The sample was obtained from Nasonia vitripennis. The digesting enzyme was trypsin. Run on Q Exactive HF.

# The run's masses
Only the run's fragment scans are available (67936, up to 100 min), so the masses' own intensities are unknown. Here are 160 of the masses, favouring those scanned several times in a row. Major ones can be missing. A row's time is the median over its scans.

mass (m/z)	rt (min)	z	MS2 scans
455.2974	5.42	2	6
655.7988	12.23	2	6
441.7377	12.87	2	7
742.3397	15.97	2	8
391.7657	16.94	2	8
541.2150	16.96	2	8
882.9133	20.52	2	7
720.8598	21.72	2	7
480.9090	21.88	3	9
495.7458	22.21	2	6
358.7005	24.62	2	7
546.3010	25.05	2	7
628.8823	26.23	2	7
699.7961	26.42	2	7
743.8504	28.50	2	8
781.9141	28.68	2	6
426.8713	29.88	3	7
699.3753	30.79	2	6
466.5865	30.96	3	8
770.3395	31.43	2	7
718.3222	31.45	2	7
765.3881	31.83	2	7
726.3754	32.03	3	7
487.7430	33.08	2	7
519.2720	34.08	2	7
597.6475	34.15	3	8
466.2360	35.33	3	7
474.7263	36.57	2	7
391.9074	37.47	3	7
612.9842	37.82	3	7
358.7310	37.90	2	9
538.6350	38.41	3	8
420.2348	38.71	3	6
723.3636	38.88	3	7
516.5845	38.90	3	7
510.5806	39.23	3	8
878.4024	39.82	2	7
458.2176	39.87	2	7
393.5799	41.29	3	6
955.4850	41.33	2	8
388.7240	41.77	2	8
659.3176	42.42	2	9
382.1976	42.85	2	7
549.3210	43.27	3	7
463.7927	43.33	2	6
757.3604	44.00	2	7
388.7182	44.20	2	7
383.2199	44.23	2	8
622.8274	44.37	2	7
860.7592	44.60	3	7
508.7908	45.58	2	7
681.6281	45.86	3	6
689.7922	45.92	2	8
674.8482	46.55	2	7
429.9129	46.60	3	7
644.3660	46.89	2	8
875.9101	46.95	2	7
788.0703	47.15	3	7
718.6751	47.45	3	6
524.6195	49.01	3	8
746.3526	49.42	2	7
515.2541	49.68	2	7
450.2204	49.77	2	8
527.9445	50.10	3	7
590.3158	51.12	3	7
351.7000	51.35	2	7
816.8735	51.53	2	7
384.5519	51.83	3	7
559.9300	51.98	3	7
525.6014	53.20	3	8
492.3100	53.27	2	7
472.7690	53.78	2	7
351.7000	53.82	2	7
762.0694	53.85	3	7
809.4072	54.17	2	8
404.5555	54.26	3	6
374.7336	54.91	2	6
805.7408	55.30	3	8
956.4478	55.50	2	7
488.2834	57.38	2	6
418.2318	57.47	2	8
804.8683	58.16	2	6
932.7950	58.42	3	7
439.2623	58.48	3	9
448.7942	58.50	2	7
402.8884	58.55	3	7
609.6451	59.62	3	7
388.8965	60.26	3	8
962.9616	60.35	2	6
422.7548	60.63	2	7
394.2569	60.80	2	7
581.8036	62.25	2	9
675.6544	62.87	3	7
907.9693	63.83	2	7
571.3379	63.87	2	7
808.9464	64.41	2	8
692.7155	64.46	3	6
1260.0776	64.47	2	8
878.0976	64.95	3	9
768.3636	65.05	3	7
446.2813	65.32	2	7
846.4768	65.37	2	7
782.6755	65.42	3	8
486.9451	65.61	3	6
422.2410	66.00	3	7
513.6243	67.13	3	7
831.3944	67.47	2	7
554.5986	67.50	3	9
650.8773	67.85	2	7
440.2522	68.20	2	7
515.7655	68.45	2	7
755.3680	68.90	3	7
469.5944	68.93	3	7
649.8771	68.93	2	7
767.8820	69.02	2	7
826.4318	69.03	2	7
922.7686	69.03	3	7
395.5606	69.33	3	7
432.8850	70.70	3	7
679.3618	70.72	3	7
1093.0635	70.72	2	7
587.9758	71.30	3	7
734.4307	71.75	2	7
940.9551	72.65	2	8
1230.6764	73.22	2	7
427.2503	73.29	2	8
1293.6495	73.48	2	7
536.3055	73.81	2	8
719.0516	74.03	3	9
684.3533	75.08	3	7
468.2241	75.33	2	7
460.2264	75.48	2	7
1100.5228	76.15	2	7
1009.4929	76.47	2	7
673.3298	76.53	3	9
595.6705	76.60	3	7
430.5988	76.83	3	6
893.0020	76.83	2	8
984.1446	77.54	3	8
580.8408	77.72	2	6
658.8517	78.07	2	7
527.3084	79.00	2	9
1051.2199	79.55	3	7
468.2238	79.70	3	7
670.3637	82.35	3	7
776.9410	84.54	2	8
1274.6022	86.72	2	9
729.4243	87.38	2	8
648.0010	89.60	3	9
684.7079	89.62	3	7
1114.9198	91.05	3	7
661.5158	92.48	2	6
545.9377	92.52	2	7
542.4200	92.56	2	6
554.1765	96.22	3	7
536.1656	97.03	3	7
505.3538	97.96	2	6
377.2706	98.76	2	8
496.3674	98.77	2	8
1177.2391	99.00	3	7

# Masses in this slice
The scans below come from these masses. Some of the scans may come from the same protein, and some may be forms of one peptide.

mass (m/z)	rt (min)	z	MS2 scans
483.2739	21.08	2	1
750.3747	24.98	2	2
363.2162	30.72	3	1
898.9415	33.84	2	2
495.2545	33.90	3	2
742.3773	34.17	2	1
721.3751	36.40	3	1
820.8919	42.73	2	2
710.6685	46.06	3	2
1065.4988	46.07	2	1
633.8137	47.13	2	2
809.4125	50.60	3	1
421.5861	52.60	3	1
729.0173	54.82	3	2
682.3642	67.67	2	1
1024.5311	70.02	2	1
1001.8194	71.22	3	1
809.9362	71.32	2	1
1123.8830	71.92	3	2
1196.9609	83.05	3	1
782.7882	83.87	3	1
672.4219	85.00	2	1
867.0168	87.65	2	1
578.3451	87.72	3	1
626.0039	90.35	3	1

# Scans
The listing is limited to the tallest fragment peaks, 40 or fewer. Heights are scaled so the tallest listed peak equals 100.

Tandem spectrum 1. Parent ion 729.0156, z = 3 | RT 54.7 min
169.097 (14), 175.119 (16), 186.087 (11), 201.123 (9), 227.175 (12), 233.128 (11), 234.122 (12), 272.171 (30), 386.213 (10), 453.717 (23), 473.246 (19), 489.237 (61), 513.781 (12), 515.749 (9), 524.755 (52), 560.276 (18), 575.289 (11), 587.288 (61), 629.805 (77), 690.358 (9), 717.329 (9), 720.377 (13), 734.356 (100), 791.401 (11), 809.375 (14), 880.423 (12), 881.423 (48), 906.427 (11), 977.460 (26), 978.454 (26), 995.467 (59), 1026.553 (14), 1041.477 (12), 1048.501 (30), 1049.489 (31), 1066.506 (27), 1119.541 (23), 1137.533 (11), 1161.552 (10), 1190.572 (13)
Peak identities:
169.097 → b2
175.119 → y1
186.087 → internal-AN
201.123 → internal-TV
272.171 → y2
386.213 → y3
473.246 → y4
489.237 → b10 2+
515.749 → b11-H2O 2+
524.755 → b11 2+
560.276 → b12 2+
587.288 → y5
690.358 → b7
717.329 → y6-NH3
734.356 → y6
791.401 → b8
881.423 → y7
977.460 → b10
995.467 → y8
1048.501 → b11
1066.506 → y9
1119.541 → b12
1137.533 → y10
1190.572 → b13
Sequence: APPSHTVTADAAANFFNSNPR
How sure: 98%
Protein: Circadian clock-controlled protein (100114918, A0A7M7G8G3)

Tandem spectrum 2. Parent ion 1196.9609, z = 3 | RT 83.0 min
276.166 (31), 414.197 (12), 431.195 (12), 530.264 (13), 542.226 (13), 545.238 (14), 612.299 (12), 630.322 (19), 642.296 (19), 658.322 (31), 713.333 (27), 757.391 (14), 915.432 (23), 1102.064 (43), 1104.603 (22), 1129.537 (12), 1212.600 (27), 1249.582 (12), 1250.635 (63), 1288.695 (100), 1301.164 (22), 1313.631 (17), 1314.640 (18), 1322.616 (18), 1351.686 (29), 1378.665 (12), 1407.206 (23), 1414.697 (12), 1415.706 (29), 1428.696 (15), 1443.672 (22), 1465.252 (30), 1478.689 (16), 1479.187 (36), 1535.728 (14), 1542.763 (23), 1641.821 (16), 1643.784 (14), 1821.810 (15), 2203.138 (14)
Peak identities:
414.197 → b4
431.195 → internal-GEMI
545.238 → b5
630.322 → a6
658.322 → b6
757.391 → b7
1102.064 → y20 2+
1104.603 → y9
1250.635 → y23 2+
1288.695 → y11
1301.164 → y24 2+
1351.686 → y25 2+
1407.206 → y26-NH3 2+
1415.706 → y26 2+
1465.252 → y27 2+
2203.138 → y20
Sequence: VQGEMIVQTTPTVPTFSGRPGDPSPPVFEQIFK selected as M+2
How sure: 90%
Protein: Titin (A0A7M7QQV0)

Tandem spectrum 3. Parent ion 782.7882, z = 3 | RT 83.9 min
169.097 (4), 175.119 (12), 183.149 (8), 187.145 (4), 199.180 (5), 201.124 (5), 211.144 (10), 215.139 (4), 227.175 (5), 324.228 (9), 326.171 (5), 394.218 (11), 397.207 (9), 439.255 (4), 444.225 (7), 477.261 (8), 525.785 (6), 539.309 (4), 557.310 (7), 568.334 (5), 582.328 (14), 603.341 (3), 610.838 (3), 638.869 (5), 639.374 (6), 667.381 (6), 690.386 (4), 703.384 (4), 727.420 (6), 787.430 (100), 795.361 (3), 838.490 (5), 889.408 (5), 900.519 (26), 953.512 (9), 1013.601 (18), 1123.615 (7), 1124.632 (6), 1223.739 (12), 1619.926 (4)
Peak identities:
169.097 → internal-PA
175.119 → y1
183.149 → internal-IP-CO
187.145 → internal-LT-CO
199.180 → internal-LL-CO
201.124 → internal-SL
211.144 → internal-IP
215.139 → internal-LT
227.175 → internal-LL
324.228 → internal-PLL
326.171 → internal-LDP
394.218 → y7 2+
397.207 → internal-PALD
439.255 → b9-H2O 2+
444.225 → internal-PAM(+15.99)K
557.310 → internal-PAM(+15.99)KL
603.341 → y5
610.838 → b12 2+
667.381 → b13 2+
690.386 → y6
727.420 → b7
787.430 → y7
900.519 → y8
1013.601 → y9
1123.615 → b11
1223.739 → y11
1619.926 → y15
Sequence: GIPAM(+15.99)KLPALDPLLLPSLTVDR
How sure: 90%
Protein: Circadian clock-controlled protein (100114918, A0A7M7G8G3)

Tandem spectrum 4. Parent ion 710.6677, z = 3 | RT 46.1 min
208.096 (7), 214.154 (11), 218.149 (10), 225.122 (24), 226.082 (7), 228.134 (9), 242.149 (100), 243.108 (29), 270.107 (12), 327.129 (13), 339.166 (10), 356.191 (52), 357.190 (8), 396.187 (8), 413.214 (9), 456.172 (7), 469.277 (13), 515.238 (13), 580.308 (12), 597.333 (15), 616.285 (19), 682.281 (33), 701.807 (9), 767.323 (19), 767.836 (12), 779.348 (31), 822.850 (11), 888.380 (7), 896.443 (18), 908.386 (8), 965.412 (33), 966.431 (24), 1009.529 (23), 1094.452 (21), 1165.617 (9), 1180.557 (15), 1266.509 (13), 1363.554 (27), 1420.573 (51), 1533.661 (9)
Peak identities:
214.154 → a2
218.149 → y2
225.122 → b2-NH3
228.134 → internal-IN
242.149 → b2
243.108 → internal-NQ
270.107 → internal-PGD
327.129 → internal-GPGD
356.191 → internal-QIN
456.172 → internal-PGDEG
469.277 → b4
515.238 → y4
580.308 → b5-NH3
597.333 → b5
616.285 → y5
682.281 → y12 2+
779.348 → y6
822.850 → y15-NH3 2+
888.380 → y16 2+
908.386 → y7
965.412 → y8
1094.452 → y9
1266.509 → y11
1363.554 → y12
1420.573 → y13
1533.661 → y14
Sequence: LQINQIGPGDEGEYTC(+57.02)HAK
How sure: 99%
Protein: Titin (A0A7M7QQV0)
Looks chimeric with: AGQGVISLQYGSNK, charge 2, m/z 711.38; its peaks: b5 413.214, y8 896.443, y9 1009.529, y11 1165.617

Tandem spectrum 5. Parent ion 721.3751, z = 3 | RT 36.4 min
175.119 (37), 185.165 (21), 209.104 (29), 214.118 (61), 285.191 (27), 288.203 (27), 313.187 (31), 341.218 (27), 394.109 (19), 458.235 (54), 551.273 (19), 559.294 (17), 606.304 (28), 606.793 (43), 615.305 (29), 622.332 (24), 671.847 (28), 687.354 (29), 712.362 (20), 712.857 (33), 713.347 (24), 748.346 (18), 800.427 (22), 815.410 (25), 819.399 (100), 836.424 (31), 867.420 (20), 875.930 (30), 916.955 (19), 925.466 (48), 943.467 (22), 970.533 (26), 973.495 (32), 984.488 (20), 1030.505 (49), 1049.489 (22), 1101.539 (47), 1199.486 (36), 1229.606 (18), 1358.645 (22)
Peak identities:
175.119 → y1
214.118 → b3
285.191 → a4
313.187 → b4
341.218 → internal-AAVV
559.294 → y4
687.354 → y5
748.346 → y12 2+
815.410 → y6
867.420 → y15-NH3 2+
875.930 → y15 2+
916.955 → y16-NH3 2+
925.466 → y16 2+
943.467 → y7
1358.645 → y11
Sequence: AAAVVAALHSEAQQQQQQQR
How sure: 99%
Protein: Rap-GAP domain-containing protein (A0A7M7PZ27)

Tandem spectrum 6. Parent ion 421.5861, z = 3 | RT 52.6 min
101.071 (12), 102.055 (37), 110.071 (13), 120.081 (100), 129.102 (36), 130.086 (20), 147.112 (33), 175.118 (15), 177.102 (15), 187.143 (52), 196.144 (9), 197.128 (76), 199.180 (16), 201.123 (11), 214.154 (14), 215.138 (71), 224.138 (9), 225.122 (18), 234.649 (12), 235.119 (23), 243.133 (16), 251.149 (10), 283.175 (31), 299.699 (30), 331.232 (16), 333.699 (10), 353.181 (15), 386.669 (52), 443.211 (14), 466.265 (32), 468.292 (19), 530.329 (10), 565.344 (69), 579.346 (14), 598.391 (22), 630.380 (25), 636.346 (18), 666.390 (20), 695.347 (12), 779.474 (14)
Peak identities:
101.071 → a1
102.055 → imm E
110.071 → imm H
129.102 → y1-H2O
130.086 → y1-NH3
147.112 → y1
201.123 → y2-NH3
214.154 → a2
224.138 → b2-H2O
225.122 → b2-NH3
234.649 → y4 2+
283.175 → y5 2+
331.232 → y3
333.699 → y6 2+
353.181 → b3-H2O
466.265 → b4-H2O
468.292 → y4
565.344 → y5
579.346 → b5-H2O
666.390 → y6
779.474 → y7
Sequence: QLEILTPHLAK
How sure: 99%
Protein: Circadian clock-controlled protein (100114918, A0A7M7G8G3)

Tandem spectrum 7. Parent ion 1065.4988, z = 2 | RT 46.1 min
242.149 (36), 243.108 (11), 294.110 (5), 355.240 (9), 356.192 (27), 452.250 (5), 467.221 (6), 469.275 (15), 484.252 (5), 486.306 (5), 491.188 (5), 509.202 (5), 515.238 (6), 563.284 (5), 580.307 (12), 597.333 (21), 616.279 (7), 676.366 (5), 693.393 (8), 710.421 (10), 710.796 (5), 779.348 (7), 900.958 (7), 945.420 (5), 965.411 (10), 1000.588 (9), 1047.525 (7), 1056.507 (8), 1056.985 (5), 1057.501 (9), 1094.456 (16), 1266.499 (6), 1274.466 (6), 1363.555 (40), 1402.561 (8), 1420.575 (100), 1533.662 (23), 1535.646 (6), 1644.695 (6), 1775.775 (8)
The same neutral mass as scan 4, in a different charge state and at about the same time. Recurring here: that scan's y5, y6, y8, y9, y11, y12, y13 and y14.
Peak identities:
242.149 → b2
243.108 → internal-NQ
356.192 → internal-QIN
452.250 → b4-NH3
469.275 → b4
484.252 → internal-QINQ
515.238 → y4
580.307 → b5-NH3
597.333 → b5
616.279 → y5
693.393 → b6-NH3
710.421 → b6
710.796 → y13 2+
779.348 → y6
965.411 → y8
1056.985 → precursor-NH3 2+
1094.456 → y9
1266.499 → y11
1363.555 → y12
1402.561 → y13-H2O
1420.575 → y13
1533.662 → y14
1644.695 → y15-NH3
1775.775 → b16
Sequence: LQINQIGPGDEGEYTC(+57.02)HAK
How sure: 99%
Protein: Titin (A0A7M7QQV0)

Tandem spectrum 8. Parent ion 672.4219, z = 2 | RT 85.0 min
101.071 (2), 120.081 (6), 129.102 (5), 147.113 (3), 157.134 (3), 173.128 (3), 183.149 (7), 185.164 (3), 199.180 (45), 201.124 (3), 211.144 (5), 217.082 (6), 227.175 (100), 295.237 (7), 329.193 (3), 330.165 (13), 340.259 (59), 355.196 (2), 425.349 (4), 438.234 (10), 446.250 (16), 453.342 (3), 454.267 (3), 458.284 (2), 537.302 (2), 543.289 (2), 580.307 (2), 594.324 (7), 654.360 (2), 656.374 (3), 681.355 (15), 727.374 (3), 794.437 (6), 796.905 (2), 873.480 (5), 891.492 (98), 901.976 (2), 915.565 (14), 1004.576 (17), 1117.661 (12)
Peak identities:
120.081 → imm F
129.102 → y1-H2O
147.113 → y1
173.128 → internal-LS-CO
183.149 → internal-LP-CO
199.180 → a2
201.124 → internal-LS
211.144 → internal-LP
227.175 → b2
340.259 → b3
355.196 → internal-PLSG
425.349 → a4
438.234 → y4
446.250 → y9 2+
453.342 → b4
454.267 → internal-PLSGV
537.302 → y5
594.324 → y6
681.355 → y7
794.437 → y8
873.480 → y9-H2O
891.492 → y9
1004.576 → y10
1117.661 → y11
Sequence: LLLLPLSGVGSFK
How sure: 99%
Protein: Circadian clock-controlled protein (100114918, A0A7M7G8G3)

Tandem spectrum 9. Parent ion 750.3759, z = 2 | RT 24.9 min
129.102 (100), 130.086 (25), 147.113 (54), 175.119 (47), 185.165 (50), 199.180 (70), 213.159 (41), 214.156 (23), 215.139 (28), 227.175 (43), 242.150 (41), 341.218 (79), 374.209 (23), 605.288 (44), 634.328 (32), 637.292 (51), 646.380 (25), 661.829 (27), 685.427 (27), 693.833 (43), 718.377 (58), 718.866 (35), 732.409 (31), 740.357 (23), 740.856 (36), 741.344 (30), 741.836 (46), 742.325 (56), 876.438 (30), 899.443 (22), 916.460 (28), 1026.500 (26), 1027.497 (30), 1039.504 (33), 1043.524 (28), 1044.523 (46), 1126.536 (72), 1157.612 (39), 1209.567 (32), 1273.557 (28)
Peak identities:
129.102 → y1-H2O
130.086 → y1-NH3
147.113 → y1
199.180 → a2
227.175 → b2
374.209 → b3
605.288 → y11-CH4SO 2+
637.292 → y11 2+
646.380 → y6
661.829 → y12-CH4SO 2+
693.833 → y12 2+
718.377 → precursor-CH4SO 2+
876.438 → y8
1039.504 → y9
1126.536 → y10
1209.567 → y11-CH4SO
1273.557 → y11
Sequence: ILM(+15.99)SYDDKTGNVK
How sure: 99%
Protein: Titin (A0A7M7QQV0)

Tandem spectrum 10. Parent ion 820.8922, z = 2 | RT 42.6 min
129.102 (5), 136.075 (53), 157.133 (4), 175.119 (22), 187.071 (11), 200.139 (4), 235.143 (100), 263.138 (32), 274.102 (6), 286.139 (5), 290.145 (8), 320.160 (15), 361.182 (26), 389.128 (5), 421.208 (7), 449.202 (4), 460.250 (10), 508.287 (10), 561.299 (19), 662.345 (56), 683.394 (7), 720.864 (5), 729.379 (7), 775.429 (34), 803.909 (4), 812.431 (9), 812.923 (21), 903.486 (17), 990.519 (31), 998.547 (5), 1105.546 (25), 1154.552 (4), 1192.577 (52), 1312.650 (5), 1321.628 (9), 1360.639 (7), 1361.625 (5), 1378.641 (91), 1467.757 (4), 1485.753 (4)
Peak identities:
136.075 → imm Y
175.119 → y1
187.071 → internal-GE
235.143 → a2
263.138 → b2
274.102 → internal-GES
286.139 → internal-VGE
290.145 → y2
320.160 → b3
361.182 → y3
389.128 → internal-GESD
421.208 → a4
449.202 → b4
460.250 → y4
561.299 → y5
662.345 → y6
775.429 → y7
903.486 → y8
990.519 → y9
1105.546 → y10
1192.577 → y11
1321.628 → y12
1360.639 → y13-H2O
1361.625 → y13-NH3
1378.641 → y13
Sequence: YVGESDSQITTVADR
How sure: 99%
Protein: Titin (A0A7M7QQV0)

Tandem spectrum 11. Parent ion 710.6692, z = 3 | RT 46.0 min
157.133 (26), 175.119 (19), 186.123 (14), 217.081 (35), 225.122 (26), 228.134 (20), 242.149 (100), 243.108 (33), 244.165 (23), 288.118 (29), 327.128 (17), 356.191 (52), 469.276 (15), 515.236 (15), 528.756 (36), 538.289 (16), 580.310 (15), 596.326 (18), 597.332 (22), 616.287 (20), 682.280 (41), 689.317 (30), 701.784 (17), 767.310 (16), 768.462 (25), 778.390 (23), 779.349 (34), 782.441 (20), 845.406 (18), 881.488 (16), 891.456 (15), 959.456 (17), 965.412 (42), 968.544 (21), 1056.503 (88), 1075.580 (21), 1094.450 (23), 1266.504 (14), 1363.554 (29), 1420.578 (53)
The same neutral mass as scan 7, in a different charge state and at about the same time. Recurring here: scan 7's y4, y5, y6, y8, y9, y11, y12 and y13.
Peak identities:
225.122 → b2-NH3
228.134 → internal-IN
242.149 → b2
243.108 → internal-NQ
327.128 → internal-GPGD
356.191 → internal-QIN
469.276 → b4
515.236 → y4
580.310 → b5-NH3
597.332 → b5
616.287 → y5
682.280 → y12 2+
701.784 → y13-H2O 2+
779.349 → y6
965.412 → y8
1094.450 → y9
1266.504 → y11
1363.554 → y12
1420.578 → y13
Sequence: LQINQIGPGDEGEYTC(+57.02)HAK
How sure: 99%
Protein: Titin (A0A7M7QQV0)

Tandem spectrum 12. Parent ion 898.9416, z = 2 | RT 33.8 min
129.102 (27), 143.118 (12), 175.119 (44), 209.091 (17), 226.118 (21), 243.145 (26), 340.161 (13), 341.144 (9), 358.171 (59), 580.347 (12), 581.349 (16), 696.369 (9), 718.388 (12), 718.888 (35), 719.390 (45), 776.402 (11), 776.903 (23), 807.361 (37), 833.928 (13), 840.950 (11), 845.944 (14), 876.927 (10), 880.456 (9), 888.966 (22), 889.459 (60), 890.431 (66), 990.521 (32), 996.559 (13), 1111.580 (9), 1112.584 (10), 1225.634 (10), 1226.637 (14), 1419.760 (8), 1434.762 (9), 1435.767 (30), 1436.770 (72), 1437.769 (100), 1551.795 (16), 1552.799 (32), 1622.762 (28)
Peak identities:
175.119 → y1
807.361 → b7
890.431 → precursor-NH3 2+
990.521 → y9
1622.762 → b15
Sequence: RYVGESDSQITTVADR
How sure: 60%
Protein: Titin (A0A7M7QQV0), if the peptide is right

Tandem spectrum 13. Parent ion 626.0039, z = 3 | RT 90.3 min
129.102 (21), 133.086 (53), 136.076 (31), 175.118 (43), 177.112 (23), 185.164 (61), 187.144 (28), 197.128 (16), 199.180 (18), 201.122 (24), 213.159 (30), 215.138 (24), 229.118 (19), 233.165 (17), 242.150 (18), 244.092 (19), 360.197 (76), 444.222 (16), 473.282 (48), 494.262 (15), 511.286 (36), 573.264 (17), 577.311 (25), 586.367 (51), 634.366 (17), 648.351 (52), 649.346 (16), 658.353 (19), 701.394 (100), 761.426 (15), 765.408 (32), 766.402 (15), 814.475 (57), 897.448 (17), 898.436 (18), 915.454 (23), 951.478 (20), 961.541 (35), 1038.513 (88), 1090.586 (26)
Peak identities:
175.118 → y1
187.144 → internal-IT-CO
197.128 → internal-IT-H2O
201.122 → internal-LD-CO
215.138 → internal-IT
229.118 → internal-LD
242.150 → b2
360.197 → y3
444.222 → internal-PAFQ
473.282 → y4
494.262 → b5-NH3
511.286 → b5
573.264 → internal-PAFQE
586.367 → y5
658.353 → b6
701.394 → y6
814.475 → y7
897.448 → b8-H2O
915.454 → b8
961.541 → y8
1090.586 → y9
Sequence: QITPAFQEFLDLLGQR
How sure: 99%
Protein: Rap-GAP domain-containing protein (A0A7M7PZ27)

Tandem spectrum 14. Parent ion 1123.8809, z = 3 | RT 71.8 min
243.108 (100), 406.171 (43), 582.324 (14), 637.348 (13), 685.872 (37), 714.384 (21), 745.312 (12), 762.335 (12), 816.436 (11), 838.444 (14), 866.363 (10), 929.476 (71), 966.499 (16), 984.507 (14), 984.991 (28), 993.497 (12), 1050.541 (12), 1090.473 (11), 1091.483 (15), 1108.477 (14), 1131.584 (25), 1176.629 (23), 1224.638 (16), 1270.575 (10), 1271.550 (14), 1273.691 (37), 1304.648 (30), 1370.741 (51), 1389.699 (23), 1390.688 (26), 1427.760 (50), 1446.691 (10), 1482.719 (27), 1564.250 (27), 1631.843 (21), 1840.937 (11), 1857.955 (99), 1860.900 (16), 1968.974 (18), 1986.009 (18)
Peak identities:
243.108 → b2
406.171 → b3
582.324 → y5
637.348 → y11 2+
685.872 → y12 2+
714.384 → y13 2+
745.312 → b7-NH3
762.335 → b7
816.436 → y15 2+
838.444 → y7
929.476 → y17 2+
966.499 → y8
984.507 → y18-H2O 2+
984.991 → y18-NH3 2+
993.497 → y18 2+
1090.473 → b10-H2O
1091.483 → b10-H2O isotope
1108.477 → b10
1131.584 → y20 2+
1176.629 → y10
1224.638 → y22 2+
1271.550 → b11
1273.691 → y11
1304.648 → y23 2+
1370.741 → y12
1389.699 → y25 2+
1427.760 → y13
1482.719 → y27 2+
1564.250 → y28 2+
1631.843 → y15
1840.937 → y17-NH3
1857.955 → y17
1968.974 → y18-NH3
1986.009 → y18
Sequence: NQYGEGIC(+57.02)SVYIQPEGFGPPPIQQQGSYKK
How sure: 99%
Protein: Titin (A0A7M7QQV0)

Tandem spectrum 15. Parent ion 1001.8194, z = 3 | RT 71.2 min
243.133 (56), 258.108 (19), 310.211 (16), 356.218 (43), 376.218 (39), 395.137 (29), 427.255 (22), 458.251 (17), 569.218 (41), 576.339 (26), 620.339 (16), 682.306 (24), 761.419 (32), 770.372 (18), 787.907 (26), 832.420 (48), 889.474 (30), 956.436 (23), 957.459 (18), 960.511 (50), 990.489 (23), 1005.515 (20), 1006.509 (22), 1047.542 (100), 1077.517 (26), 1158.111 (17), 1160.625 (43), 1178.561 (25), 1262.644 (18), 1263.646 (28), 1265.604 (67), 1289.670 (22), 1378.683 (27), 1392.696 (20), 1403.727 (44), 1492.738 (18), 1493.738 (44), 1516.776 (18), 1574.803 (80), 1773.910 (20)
Peak identities: no assignments
Sequence: unknown

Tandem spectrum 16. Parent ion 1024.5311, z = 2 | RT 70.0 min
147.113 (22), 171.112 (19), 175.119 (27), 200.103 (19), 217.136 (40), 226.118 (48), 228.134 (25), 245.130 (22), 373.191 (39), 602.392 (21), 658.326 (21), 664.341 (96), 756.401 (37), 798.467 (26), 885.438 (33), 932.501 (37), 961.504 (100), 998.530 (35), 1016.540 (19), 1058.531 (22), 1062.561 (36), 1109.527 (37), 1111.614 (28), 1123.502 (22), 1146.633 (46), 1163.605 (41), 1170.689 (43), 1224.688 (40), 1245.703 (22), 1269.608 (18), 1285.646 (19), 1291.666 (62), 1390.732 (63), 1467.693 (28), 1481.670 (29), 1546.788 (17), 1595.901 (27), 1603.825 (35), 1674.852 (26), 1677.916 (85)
Peak identities:
175.119 → y1
228.134 → b2
658.326 → b6
664.341 → y6
961.504 → y9
1062.561 → y10
1163.605 → y11
1285.646 → b12
1291.666 → y12
1390.732 → y13
Sequence: VQGEMIVQTTPTVPTFSGR
How sure: 99%
Protein: Titin (A0A7M7QQV0)

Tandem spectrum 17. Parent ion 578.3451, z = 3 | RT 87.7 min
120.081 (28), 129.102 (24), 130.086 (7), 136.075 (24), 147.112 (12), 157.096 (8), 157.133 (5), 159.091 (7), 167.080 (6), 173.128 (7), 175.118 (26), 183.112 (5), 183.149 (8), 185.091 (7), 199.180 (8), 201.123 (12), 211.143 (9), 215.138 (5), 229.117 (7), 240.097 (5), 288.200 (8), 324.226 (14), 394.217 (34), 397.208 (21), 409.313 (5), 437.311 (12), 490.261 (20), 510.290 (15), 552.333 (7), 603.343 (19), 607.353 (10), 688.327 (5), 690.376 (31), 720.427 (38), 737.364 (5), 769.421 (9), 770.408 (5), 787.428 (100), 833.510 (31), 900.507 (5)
Relative to scan 3, this peptide measures about 613.33 Da lighter. Shared peaks include scan 3's y1, y5, y6, y7, y7 2+ and y8. Shifted by that mass: that scan's b11 to 510.290 (b5 here).
Peak identities:
157.096 → internal-PS-CO
167.080 → internal-PS-H2O
173.128 → internal-SL-CO
175.118 → y1
183.112 → internal-SL-H2O
183.149 → a2
185.091 → internal-PS
201.123 → internal-SL
211.143 → b2
215.138 → internal-LT
229.117 → internal-LD
324.226 → internal-PLL
394.217 → y7 2+
397.208 → internal-PALD
437.311 → internal-PLLL
490.261 → y4
510.290 → b5
603.343 → y5
690.376 → y6
720.427 → b7
769.421 → y7-H2O
770.408 → y7-NH3
787.428 → y7
833.510 → b8
900.507 → y8
Sequence: LPALDPLLLPSLTVDR
How sure: 98%
Protein: Circadian clock-controlled protein (100114918, A0A7M7G8G3)

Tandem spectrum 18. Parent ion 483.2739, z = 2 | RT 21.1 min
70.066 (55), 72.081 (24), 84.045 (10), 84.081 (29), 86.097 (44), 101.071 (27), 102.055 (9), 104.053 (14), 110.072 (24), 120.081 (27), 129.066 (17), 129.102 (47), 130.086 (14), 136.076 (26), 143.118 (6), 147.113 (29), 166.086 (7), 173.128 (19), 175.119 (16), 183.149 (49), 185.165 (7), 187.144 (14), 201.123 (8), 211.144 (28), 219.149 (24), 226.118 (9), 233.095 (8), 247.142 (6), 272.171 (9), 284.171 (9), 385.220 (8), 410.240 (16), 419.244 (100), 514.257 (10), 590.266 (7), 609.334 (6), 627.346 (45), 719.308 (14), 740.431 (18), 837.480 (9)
Peak identities:
70.066 → imm P
84.045 → imm E-H2O
84.081 → imm K-NH3
86.097 → imm L/I
101.071 → a2
102.055 → imm E
110.072 → imm H
129.066 → b2
129.102 → y1-H2O
130.086 → y1-NH3
147.113 → y1
183.149 → internal-PL-CO
211.144 → internal-PL
226.118 → b3
284.171 → y2
385.220 → y3
410.240 → y7-H2O 2+
419.244 → y7 2+
514.257 → y4
609.334 → y5-H2O
627.346 → y5
740.431 → y6
837.480 → y7
Sequence: GAPLLETHK
How sure: 99%
Protein: Titin (A0A7M7QQV0)

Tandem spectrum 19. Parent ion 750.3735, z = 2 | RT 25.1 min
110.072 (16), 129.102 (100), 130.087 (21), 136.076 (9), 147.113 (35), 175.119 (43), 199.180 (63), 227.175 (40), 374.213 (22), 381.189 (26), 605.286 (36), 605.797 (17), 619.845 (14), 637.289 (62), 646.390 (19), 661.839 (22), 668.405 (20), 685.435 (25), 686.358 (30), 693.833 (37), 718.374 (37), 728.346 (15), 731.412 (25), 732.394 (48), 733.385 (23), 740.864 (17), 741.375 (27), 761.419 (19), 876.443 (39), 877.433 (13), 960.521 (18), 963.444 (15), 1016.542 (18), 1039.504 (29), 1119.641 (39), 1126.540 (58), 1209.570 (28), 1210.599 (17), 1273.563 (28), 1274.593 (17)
The same precursor as scan 9 and at about the same time. Shared peaks include scan 9's y1, y6, y8, y9, y10, y11, y11 2+ and y12 2+.
Peak identities:
129.102 → y1-H2O
130.087 → y1-NH3
136.076 → imm Y
147.113 → y1
199.180 → a2
227.175 → b2
374.213 → b3
637.289 → y11 2+
646.390 → y6
693.833 → y12 2+
718.374 → precursor-CH4SO 2+
741.375 → precursor-H2O 2+
761.419 → y7
876.443 → y8
1039.504 → y9
1126.540 → y10
1209.570 → y11-CH4SO
1273.563 → y11
Sequence: ILM(+15.99)SYDDKTGNVK
How sure: 99%
Protein: Titin (A0A7M7QQV0)

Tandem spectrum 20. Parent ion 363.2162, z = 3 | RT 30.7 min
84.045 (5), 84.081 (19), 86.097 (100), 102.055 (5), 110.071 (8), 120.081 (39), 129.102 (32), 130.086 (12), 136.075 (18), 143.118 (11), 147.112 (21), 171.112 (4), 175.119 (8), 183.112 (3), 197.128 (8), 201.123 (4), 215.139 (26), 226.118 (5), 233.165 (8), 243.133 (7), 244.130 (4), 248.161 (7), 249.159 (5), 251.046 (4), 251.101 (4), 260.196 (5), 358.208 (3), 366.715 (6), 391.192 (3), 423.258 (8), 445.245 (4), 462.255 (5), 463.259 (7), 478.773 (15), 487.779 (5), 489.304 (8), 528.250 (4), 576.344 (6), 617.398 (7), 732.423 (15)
Peak identities:
84.045 → imm E-H2O
84.081 → imm K-NH3
86.097 → imm L/I
102.055 → imm E
129.102 → y1-H2O
130.086 → y1-NH3
147.112 → y1
215.139 → a2
243.133 → b2
244.130 → internal-DK
248.161 → y2
358.208 → y3-H2O
366.715 → y6 2+
423.258 → y7 2+
478.773 → y8-H2O 2+
487.779 → y8 2+
489.304 → y4
617.398 → y5
732.423 → y6
Sequence: IEIDKLQTK
How sure: 99%
Protein: Circadian clock-controlled protein (100114918, A0A7M7G8G3)

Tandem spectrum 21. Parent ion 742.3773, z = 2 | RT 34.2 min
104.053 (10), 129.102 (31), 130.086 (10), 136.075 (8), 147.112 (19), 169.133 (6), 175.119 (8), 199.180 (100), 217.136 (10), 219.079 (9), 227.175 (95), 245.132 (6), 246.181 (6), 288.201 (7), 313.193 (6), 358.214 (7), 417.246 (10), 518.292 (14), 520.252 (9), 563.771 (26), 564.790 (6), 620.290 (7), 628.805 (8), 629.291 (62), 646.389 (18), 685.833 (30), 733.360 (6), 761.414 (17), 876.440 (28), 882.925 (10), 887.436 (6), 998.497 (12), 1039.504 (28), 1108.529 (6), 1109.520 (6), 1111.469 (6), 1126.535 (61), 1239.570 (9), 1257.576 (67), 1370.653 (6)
Against scan 19, this peptide measures about 15.99 Da lighter. Recurring here: that scan's b2, y1, y6, y7, y8, y9 and y10. Shifted by that mass, divided by the ion's charge: that scan's b3 to 358.214, y11 to 1257.576, y11 2+ to 629.291, y12 2+ to 685.833.
Peak identities:
104.053 → imm M
129.102 → y1-H2O
130.086 → y1-NH3
136.075 → imm Y
147.112 → y1
199.180 → a2
217.136 → internal-LM-CO
219.079 → internal-MS
227.175 → b2
245.132 → internal-LM
246.181 → y2
358.214 → b3
417.246 → y4
518.292 → y5
520.252 → y9 2+
563.771 → y10 2+
620.290 → y11-H2O 2+
629.291 → y11 2+
646.389 → y6
685.833 → y12 2+
761.414 → y7
876.440 → y8
1039.504 → y9
1108.529 → y10-H2O
1126.535 → y10
1239.570 → y11-H2O
1257.576 → y11
1370.653 → y12
Sequence: ILMSYDDKTGNVK
How sure: 99%
Protein: Titin (A0A7M7QQV0)

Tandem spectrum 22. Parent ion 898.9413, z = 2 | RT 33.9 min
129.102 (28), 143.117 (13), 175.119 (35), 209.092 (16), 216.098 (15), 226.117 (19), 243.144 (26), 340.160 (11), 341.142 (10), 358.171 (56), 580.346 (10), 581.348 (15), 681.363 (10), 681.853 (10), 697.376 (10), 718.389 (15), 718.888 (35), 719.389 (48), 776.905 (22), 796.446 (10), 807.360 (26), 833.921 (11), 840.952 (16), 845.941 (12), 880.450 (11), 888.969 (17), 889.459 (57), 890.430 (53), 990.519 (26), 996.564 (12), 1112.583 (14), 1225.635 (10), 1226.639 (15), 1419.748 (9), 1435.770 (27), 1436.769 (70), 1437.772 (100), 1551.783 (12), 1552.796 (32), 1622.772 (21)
Peak identities:
175.119 → y1
807.360 → b7
890.430 → precursor-NH3 2+
990.519 → y9
1622.772 → b15
Sequence: RYVGESDSQITTVADR
How sure: 60%
Protein: Titin (A0A7M7QQV0), if the peptide is right

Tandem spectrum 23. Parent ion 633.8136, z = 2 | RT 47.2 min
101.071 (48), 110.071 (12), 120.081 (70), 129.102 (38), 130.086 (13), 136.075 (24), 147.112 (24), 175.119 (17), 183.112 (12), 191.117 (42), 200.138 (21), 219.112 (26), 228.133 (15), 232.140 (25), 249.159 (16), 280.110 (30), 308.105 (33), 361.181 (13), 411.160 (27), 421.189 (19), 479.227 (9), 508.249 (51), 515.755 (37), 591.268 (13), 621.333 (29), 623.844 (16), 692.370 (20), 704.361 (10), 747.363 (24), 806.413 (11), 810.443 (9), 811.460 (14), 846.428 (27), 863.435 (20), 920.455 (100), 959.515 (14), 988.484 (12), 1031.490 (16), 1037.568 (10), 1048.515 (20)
Peak identities:
101.071 → imm Q
120.081 → imm F
175.119 → y1
191.117 → a2
219.112 → b2
232.140 → y2
361.181 → y3
508.249 → y4
515.755 → y10-H2O 2+
621.333 → y5
692.370 → y6
806.413 → y7
863.435 → y8
920.455 → y9
1031.490 → y10-NH3
1048.515 → y10
Sequence: FAQGGNAIFEGR
How sure: 99%
Protein: Titin (A0A7M7QQV0)
Looks chimeric with: C(+57.02)FIVGADNVGSK, charge 2, m/z 633.81; its peaks: y1 147.112, b2 308.105, b3 421.189, y8 747.363, y9 846.428, y10 959.515

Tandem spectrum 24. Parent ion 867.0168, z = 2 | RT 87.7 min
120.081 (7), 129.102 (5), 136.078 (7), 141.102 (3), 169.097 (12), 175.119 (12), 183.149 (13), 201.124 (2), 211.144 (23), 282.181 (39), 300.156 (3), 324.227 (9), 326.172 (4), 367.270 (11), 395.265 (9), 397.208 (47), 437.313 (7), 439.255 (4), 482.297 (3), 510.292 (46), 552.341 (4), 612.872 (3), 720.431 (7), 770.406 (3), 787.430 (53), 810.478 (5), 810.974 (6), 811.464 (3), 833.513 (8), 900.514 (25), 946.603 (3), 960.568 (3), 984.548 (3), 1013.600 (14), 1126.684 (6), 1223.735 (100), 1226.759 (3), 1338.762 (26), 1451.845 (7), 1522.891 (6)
Same neutral mass as scan 17, at another charge and at about the same time. Shared peaks include scan 17's b2, b5, b7, b8, y1, y7 and y8.
Peak identities:
141.102 → internal-PA-CO
169.097 → internal-PA
175.119 → y1
183.149 → a2
201.124 → internal-SL
211.144 → b2
282.181 → b3
300.156 → internal-ALD
324.227 → internal-PLL
326.172 → internal-LDP
367.270 → a4
395.265 → b4
397.208 → internal-PALD
437.313 → internal-PLLL
439.255 → internal-LDPL
482.297 → a5
510.292 → b5
720.431 → b7
770.406 → y7-NH3
787.430 → y7
810.478 → y15 2+
810.974 → y15 2+ isotope
833.513 → b8
900.514 → y8
946.603 → b9
1013.600 → y9
1126.684 → y10
1223.735 → y11
1338.762 → y12
1451.845 → y13
1522.891 → y14
Sequence: LPALDPLLLPSLTVDR
How sure: 99%
Protein: Circadian clock-controlled protein (100114918, A0A7M7G8G3)

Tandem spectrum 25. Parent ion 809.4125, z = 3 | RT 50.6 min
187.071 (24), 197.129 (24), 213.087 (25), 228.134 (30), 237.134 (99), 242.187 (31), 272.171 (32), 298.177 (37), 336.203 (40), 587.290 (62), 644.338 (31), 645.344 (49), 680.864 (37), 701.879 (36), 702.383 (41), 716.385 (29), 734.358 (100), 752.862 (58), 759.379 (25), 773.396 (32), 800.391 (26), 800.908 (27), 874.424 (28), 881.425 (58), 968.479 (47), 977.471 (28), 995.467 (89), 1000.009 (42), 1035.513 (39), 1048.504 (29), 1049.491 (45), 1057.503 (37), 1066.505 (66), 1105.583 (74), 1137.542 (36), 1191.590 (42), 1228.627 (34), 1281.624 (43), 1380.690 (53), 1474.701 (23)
Against scan 1, the neutral mass is about 241.19 Da heavier. Recurring here: that scan's y2, y5, y6, y7, y8, y9 and y10. Shifted by that mass, divided by the ion's charge: scan 1's b11 2+ to 645.344 (b13 2+ here), b12 2+ to 680.864 (b14 2+ here).
Peak identities:
187.071 → internal-AD
197.129 → b4-NH3 2+
242.187 → b2
272.171 → y2
587.290 → y5
645.344 → b13 2+
680.864 → b14 2+
716.385 → b15 2+
734.358 → y6
773.396 → b16 2+
881.425 → y7
968.479 → b19-H2O 2+
995.467 → y8
1057.503 → y20 2+
1066.505 → y9
1137.542 → y10
Sequence: LKAPPSHTVTADAAANFFNSNPR
How sure: 90%
Protein: Circadian clock-controlled protein (100114918, A0A7M7G8G3)

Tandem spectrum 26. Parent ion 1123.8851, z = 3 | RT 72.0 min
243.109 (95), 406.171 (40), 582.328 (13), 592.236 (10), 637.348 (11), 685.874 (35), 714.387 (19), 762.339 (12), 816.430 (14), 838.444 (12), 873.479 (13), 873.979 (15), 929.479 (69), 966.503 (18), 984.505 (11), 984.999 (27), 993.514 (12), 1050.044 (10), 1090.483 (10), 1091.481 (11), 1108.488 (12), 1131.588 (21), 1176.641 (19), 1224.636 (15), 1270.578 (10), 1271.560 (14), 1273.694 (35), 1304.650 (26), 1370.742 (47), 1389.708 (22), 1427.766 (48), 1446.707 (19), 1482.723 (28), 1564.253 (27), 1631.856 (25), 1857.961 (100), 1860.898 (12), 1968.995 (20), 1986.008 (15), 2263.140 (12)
The same precursor as scan 14 and at about the same time. Recurring here: that scan's y18, y18 2+, y20 2+, y22 2+, y23 2+, y25 2+, y27 2+ and y28 2+.
Peak identities:
243.109 → b2
406.171 → b3
582.328 → y5
592.236 → b5
637.348 → y11 2+
685.874 → y12 2+
714.387 → y13 2+
762.339 → b7
816.430 → y15 2+
838.444 → y7
929.479 → y17 2+
966.503 → y8
984.505 → y18-H2O 2+
984.999 → y18-NH3 2+
993.514 → y18 2+
1050.044 → y19 2+
1108.488 → b10
1131.588 → y20 2+
1176.641 → y10
1224.636 → y22 2+
1273.694 → y11
1304.650 → y23 2+
1370.742 → y12
1389.708 → y25 2+
1427.766 → y13
1482.723 → y27 2+
1564.253 → y28 2+
1631.856 → y15
1857.961 → y17
1968.995 → y18-NH3
1986.008 → y18
Sequence: NQYGEGIC(+57.02)SVYIQPEGFGPPPIQQQGSYKK
How sure: 90%
Protein: Titin (A0A7M7QQV0)

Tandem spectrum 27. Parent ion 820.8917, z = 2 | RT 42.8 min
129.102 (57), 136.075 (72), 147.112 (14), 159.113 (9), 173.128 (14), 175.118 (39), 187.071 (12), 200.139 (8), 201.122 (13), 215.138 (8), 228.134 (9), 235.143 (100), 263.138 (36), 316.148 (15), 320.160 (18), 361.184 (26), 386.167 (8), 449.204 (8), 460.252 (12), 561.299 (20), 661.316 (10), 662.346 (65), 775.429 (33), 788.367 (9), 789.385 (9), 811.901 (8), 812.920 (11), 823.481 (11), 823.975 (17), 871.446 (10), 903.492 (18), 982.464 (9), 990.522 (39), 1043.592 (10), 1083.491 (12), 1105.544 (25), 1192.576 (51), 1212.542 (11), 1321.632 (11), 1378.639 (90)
The same precursor as scan 10 and at about the same time. The peaks in common include that scan's y6, y7, y8, y9, y10, y11, y12 and y13.
Peak identities:
136.075 → imm Y
173.128 → internal-TV-CO
175.118 → y1
187.071 → internal-GE
201.122 → internal-TV
215.138 → internal-IT
235.143 → a2
263.138 → b2
320.160 → b3
361.184 → y3
449.204 → b4
460.252 → y4
561.299 → y5
661.316 → y12 2+
662.346 → y6
775.429 → y7
903.492 → y8
990.522 → y9
1105.544 → y10
1192.576 → y11
1321.632 → y12
1378.639 → y13
Sequence: YVGESDSQITTVADR
How sure: 99%
Protein: Titin (A0A7M7QQV0)

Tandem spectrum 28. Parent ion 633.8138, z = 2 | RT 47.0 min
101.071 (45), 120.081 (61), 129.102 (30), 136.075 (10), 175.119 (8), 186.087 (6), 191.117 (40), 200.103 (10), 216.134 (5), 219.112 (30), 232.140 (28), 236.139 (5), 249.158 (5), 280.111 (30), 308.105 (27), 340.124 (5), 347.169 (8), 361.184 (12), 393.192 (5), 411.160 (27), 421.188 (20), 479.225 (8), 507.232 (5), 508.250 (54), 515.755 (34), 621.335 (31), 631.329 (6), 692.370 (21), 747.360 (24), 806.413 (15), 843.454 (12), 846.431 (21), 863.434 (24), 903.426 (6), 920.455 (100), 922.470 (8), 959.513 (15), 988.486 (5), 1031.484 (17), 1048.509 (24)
Same precursor as scan 23 and at about the same time. Shared peaks include scan 23's y3, y4, y5, y6, y7, y8, y9 and y10.
Peak identities:
101.071 → imm Q
120.081 → imm F
175.119 → y1
186.087 → internal-QG
191.117 → a2
200.103 → internal-AQ
219.112 → b2
232.140 → y2
347.169 → b3
361.184 → y3
508.250 → y4
515.755 → y10-H2O 2+
621.335 → y5
692.370 → y6
806.413 → y7
863.434 → y8
903.426 → y9-NH3
920.455 → y9
1031.484 → y10-NH3
1048.509 → y10
Sequence: FAQGGNAIFEGR
How sure: 99%
Protein: Titin (A0A7M7QQV0)
Looks chimeric with: C(+57.02)FIVGADNVGSK, charge 2, m/z 633.81; its peaks: b2 308.105, b3 421.188, y8 747.360, y9 846.431, y10 959.513

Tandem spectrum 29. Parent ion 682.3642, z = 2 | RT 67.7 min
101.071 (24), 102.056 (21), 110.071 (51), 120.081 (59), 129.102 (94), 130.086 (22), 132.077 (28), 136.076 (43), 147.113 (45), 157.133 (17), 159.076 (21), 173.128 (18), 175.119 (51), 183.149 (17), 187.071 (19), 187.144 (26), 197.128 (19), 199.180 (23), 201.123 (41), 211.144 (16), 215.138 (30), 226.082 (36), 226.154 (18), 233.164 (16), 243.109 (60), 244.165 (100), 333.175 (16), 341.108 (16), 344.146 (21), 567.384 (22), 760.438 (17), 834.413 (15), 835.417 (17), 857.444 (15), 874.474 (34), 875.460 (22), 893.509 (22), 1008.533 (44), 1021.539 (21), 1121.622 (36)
Peak identities:
101.071 → imm Q
102.056 → imm E
136.076 → imm Y
175.119 → y1
226.082 → b2-NH3
243.109 → b2
893.509 → y7
1008.533 → y8
1121.622 → y9
Sequence: NQIDYEIVTLR
How sure: 90%
Protein: Cns1/TTC4 wheel domain-containing protein (100121886, A0A7M7GGV4)

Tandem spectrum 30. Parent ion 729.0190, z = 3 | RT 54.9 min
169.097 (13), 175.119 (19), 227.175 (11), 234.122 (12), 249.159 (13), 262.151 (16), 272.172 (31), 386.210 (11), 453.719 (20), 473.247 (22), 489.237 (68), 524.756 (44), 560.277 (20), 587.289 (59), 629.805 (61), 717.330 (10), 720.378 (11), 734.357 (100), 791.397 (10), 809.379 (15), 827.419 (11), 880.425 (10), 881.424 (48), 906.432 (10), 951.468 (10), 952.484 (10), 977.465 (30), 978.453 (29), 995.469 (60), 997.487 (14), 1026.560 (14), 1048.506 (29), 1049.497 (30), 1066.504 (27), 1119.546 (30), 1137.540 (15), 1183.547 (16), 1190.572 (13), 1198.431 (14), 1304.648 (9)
Same precursor as scan 1 and at about the same time. Recurring here: scan 1's y3, y4, y5, y6, y7, y8, y9 and y10.
Peak identities:
169.097 → b2
175.119 → y1
272.172 → y2
386.210 → y3
473.247 → y4
489.237 → b10 2+
524.756 → b11 2+
560.277 → b12 2+
587.289 → y5
717.330 → y6-NH3
734.357 → y6
791.397 → b8
881.424 → y7
977.465 → b10
995.469 → y8
1048.506 → b11
1066.504 → y9
1119.546 → b12
1137.540 → y10
1190.572 → b13
Sequence: APPSHTVTADAAANFFNSNPR
How sure: 95%
Protein: Circadian clock-controlled protein (100114918, A0A7M7G8G3)

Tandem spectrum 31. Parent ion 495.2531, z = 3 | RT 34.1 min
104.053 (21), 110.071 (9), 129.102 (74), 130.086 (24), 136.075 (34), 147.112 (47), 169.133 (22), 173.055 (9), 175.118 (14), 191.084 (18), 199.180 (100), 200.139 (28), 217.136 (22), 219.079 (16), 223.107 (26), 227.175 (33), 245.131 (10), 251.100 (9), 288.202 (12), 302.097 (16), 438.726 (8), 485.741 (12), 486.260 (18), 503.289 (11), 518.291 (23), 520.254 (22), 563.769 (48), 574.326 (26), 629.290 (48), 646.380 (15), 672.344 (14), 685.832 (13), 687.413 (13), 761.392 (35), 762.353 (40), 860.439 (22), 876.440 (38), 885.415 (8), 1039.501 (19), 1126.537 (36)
The same neutral mass as scan 21, in a different charge state and at about the same time. The peaks in common include that scan's y6, y8, y9, y9 2+, y10, y10 2+, y11 2+ and y12 2+.
Peak identities:
104.053 → imm M
129.102 → y1-H2O
130.086 → y1-NH3
136.075 → imm Y
147.112 → y1
191.084 → internal-MS-CO
199.180 → a2
217.136 → internal-LM-CO
219.079 → internal-MS
223.107 → internal-SY-CO
227.175 → b2
245.131 → internal-LM
251.100 → internal-SY
438.726 → y8 2+
518.291 → y5
520.254 → y9 2+
563.769 → y10 2+
629.290 → y11 2+
646.380 → y6
685.832 → y12 2+
876.440 → y8
1039.501 → y9
1126.537 → y10
Sequence: ILMSYDDKTGNVK
How sure: 99%
Protein: Titin (A0A7M7QQV0)

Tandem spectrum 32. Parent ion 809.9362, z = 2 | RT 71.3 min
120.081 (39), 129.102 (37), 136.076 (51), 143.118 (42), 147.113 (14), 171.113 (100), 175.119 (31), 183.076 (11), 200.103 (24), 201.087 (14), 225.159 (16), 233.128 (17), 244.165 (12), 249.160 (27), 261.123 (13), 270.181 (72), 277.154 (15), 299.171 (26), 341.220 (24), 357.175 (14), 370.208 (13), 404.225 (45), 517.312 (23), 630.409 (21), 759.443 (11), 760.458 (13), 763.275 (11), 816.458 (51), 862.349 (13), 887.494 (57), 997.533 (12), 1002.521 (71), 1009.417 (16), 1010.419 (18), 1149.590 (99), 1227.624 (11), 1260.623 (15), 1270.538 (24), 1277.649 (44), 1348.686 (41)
Peak identities: no assignments
Sequence: unknown
Some peaks fit a peptide that may have been co-isolated: AVVAQFDAGELITQR, charge 2, m/z 809.43; its peaks: b2 171.113, y1 175.119, b3 270.181, b4 341.220, y3 404.225, y4 517.312, y7 816.458, y8 887.494, y9 1002.521, y10 1149.590, y11 1277.649, y12 1348.686

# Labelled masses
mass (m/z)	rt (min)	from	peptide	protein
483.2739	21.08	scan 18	GAPLLETHK	Titin (A0A7M7QQV0)
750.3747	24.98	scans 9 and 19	ILM(+15.99)SYDDKTGNVK	Titin (A0A7M7QQV0)
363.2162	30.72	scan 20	IEIDKLQTK	Circadian clock-controlled protein (A0A7M7G8G3)
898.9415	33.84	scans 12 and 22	RYVGESDSQITTVADR (uncertain)	Titin (A0A7M7QQV0), if the peptide is right
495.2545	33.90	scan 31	ILMSYDDKTGNVK	Titin (A0A7M7QQV0)
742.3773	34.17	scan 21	ILMSYDDKTGNVK	Titin (A0A7M7QQV0)
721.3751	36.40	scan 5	AAAVVAALHSEAQQQQQQQR	Rap-GAP domain-containing protein (A0A7M7PZ27)
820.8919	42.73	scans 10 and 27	YVGESDSQITTVADR	Titin (A0A7M7QQV0)
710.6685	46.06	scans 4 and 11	LQINQIGPGDEGEYTC(+57.02)HAK	Titin (A0A7M7QQV0)
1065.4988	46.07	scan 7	LQINQIGPGDEGEYTC(+57.02)HAK	Titin (A0A7M7QQV0)
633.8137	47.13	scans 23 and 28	FAQGGNAIFEGR	Titin (A0A7M7QQV0)
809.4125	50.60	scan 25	LKAPPSHTVTADAAANFFNSNPR	Circadian clock-controlled protein (A0A7M7G8G3)
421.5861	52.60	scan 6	QLEILTPHLAK	Circadian clock-controlled protein (A0A7M7G8G3)
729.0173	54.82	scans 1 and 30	APPSHTVTADAAANFFNSNPR	Circadian clock-controlled protein (A0A7M7G8G3)
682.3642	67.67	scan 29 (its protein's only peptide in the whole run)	NQIDYEIVTLR	Cns1/TTC4 wheel domain-containing protein (A0A7M7GGV4) (rests on one peptide)
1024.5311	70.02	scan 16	VQGEMIVQTTPTVPTFSGR	Titin (A0A7M7QQV0)
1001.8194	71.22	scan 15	unknown	-
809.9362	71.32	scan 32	unknown	-
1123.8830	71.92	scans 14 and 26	NQYGEGIC(+57.02)SVYIQPEGFGPPPIQQQGSYKK	Titin (A0A7M7QQV0)
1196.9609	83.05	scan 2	VQGEMIVQTTPTVPTFSGRPGDPSPPVFEQIFK selected as M+2	Titin (A0A7M7QQV0)
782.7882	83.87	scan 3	GIPAM(+15.99)KLPALDPLLLPSLTVDR	Circadian clock-controlled protein (A0A7M7G8G3)
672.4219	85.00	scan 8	LLLLPLSGVGSFK	Circadian clock-controlled protein (A0A7M7G8G3)
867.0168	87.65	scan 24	LPALDPLLLPSLTVDR	Circadian clock-controlled protein (A0A7M7G8G3)
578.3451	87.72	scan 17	LPALDPLLLPSLTVDR	Circadian clock-controlled protein (A0A7M7G8G3)
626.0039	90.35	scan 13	QITPAFQEFLDLLGQR	Rap-GAP domain-containing protein (A0A7M7PZ27)

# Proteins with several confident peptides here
- Scans 1, 3, 6, 8, 17, 20, 24, 25 and 30: 7 peptides of Circadian clock-controlled protein (100114918, A0A7M7G8G3). These scans cover residues 44-76, 133-145, 171-179 and 189-211 of its 247 residues.
- Scans 2, 4, 7, 9, 10, 11, 14, 16, 18, 19, 21, 23, 26, 27, 28 and 31: 8 peptides of Titin (A0A7M7QQV0). These scans cover residues 33-65, 69-80, 95-165 and 209-223 of its 20151 residues. Scans 12 and 22 may belong here too.
- Scans 5 and 13: 2 peptides of Rap-GAP domain-containing protein (A0A7M7PZ27). These scans cover residues 391-406 and 780-799 of its 929 residues.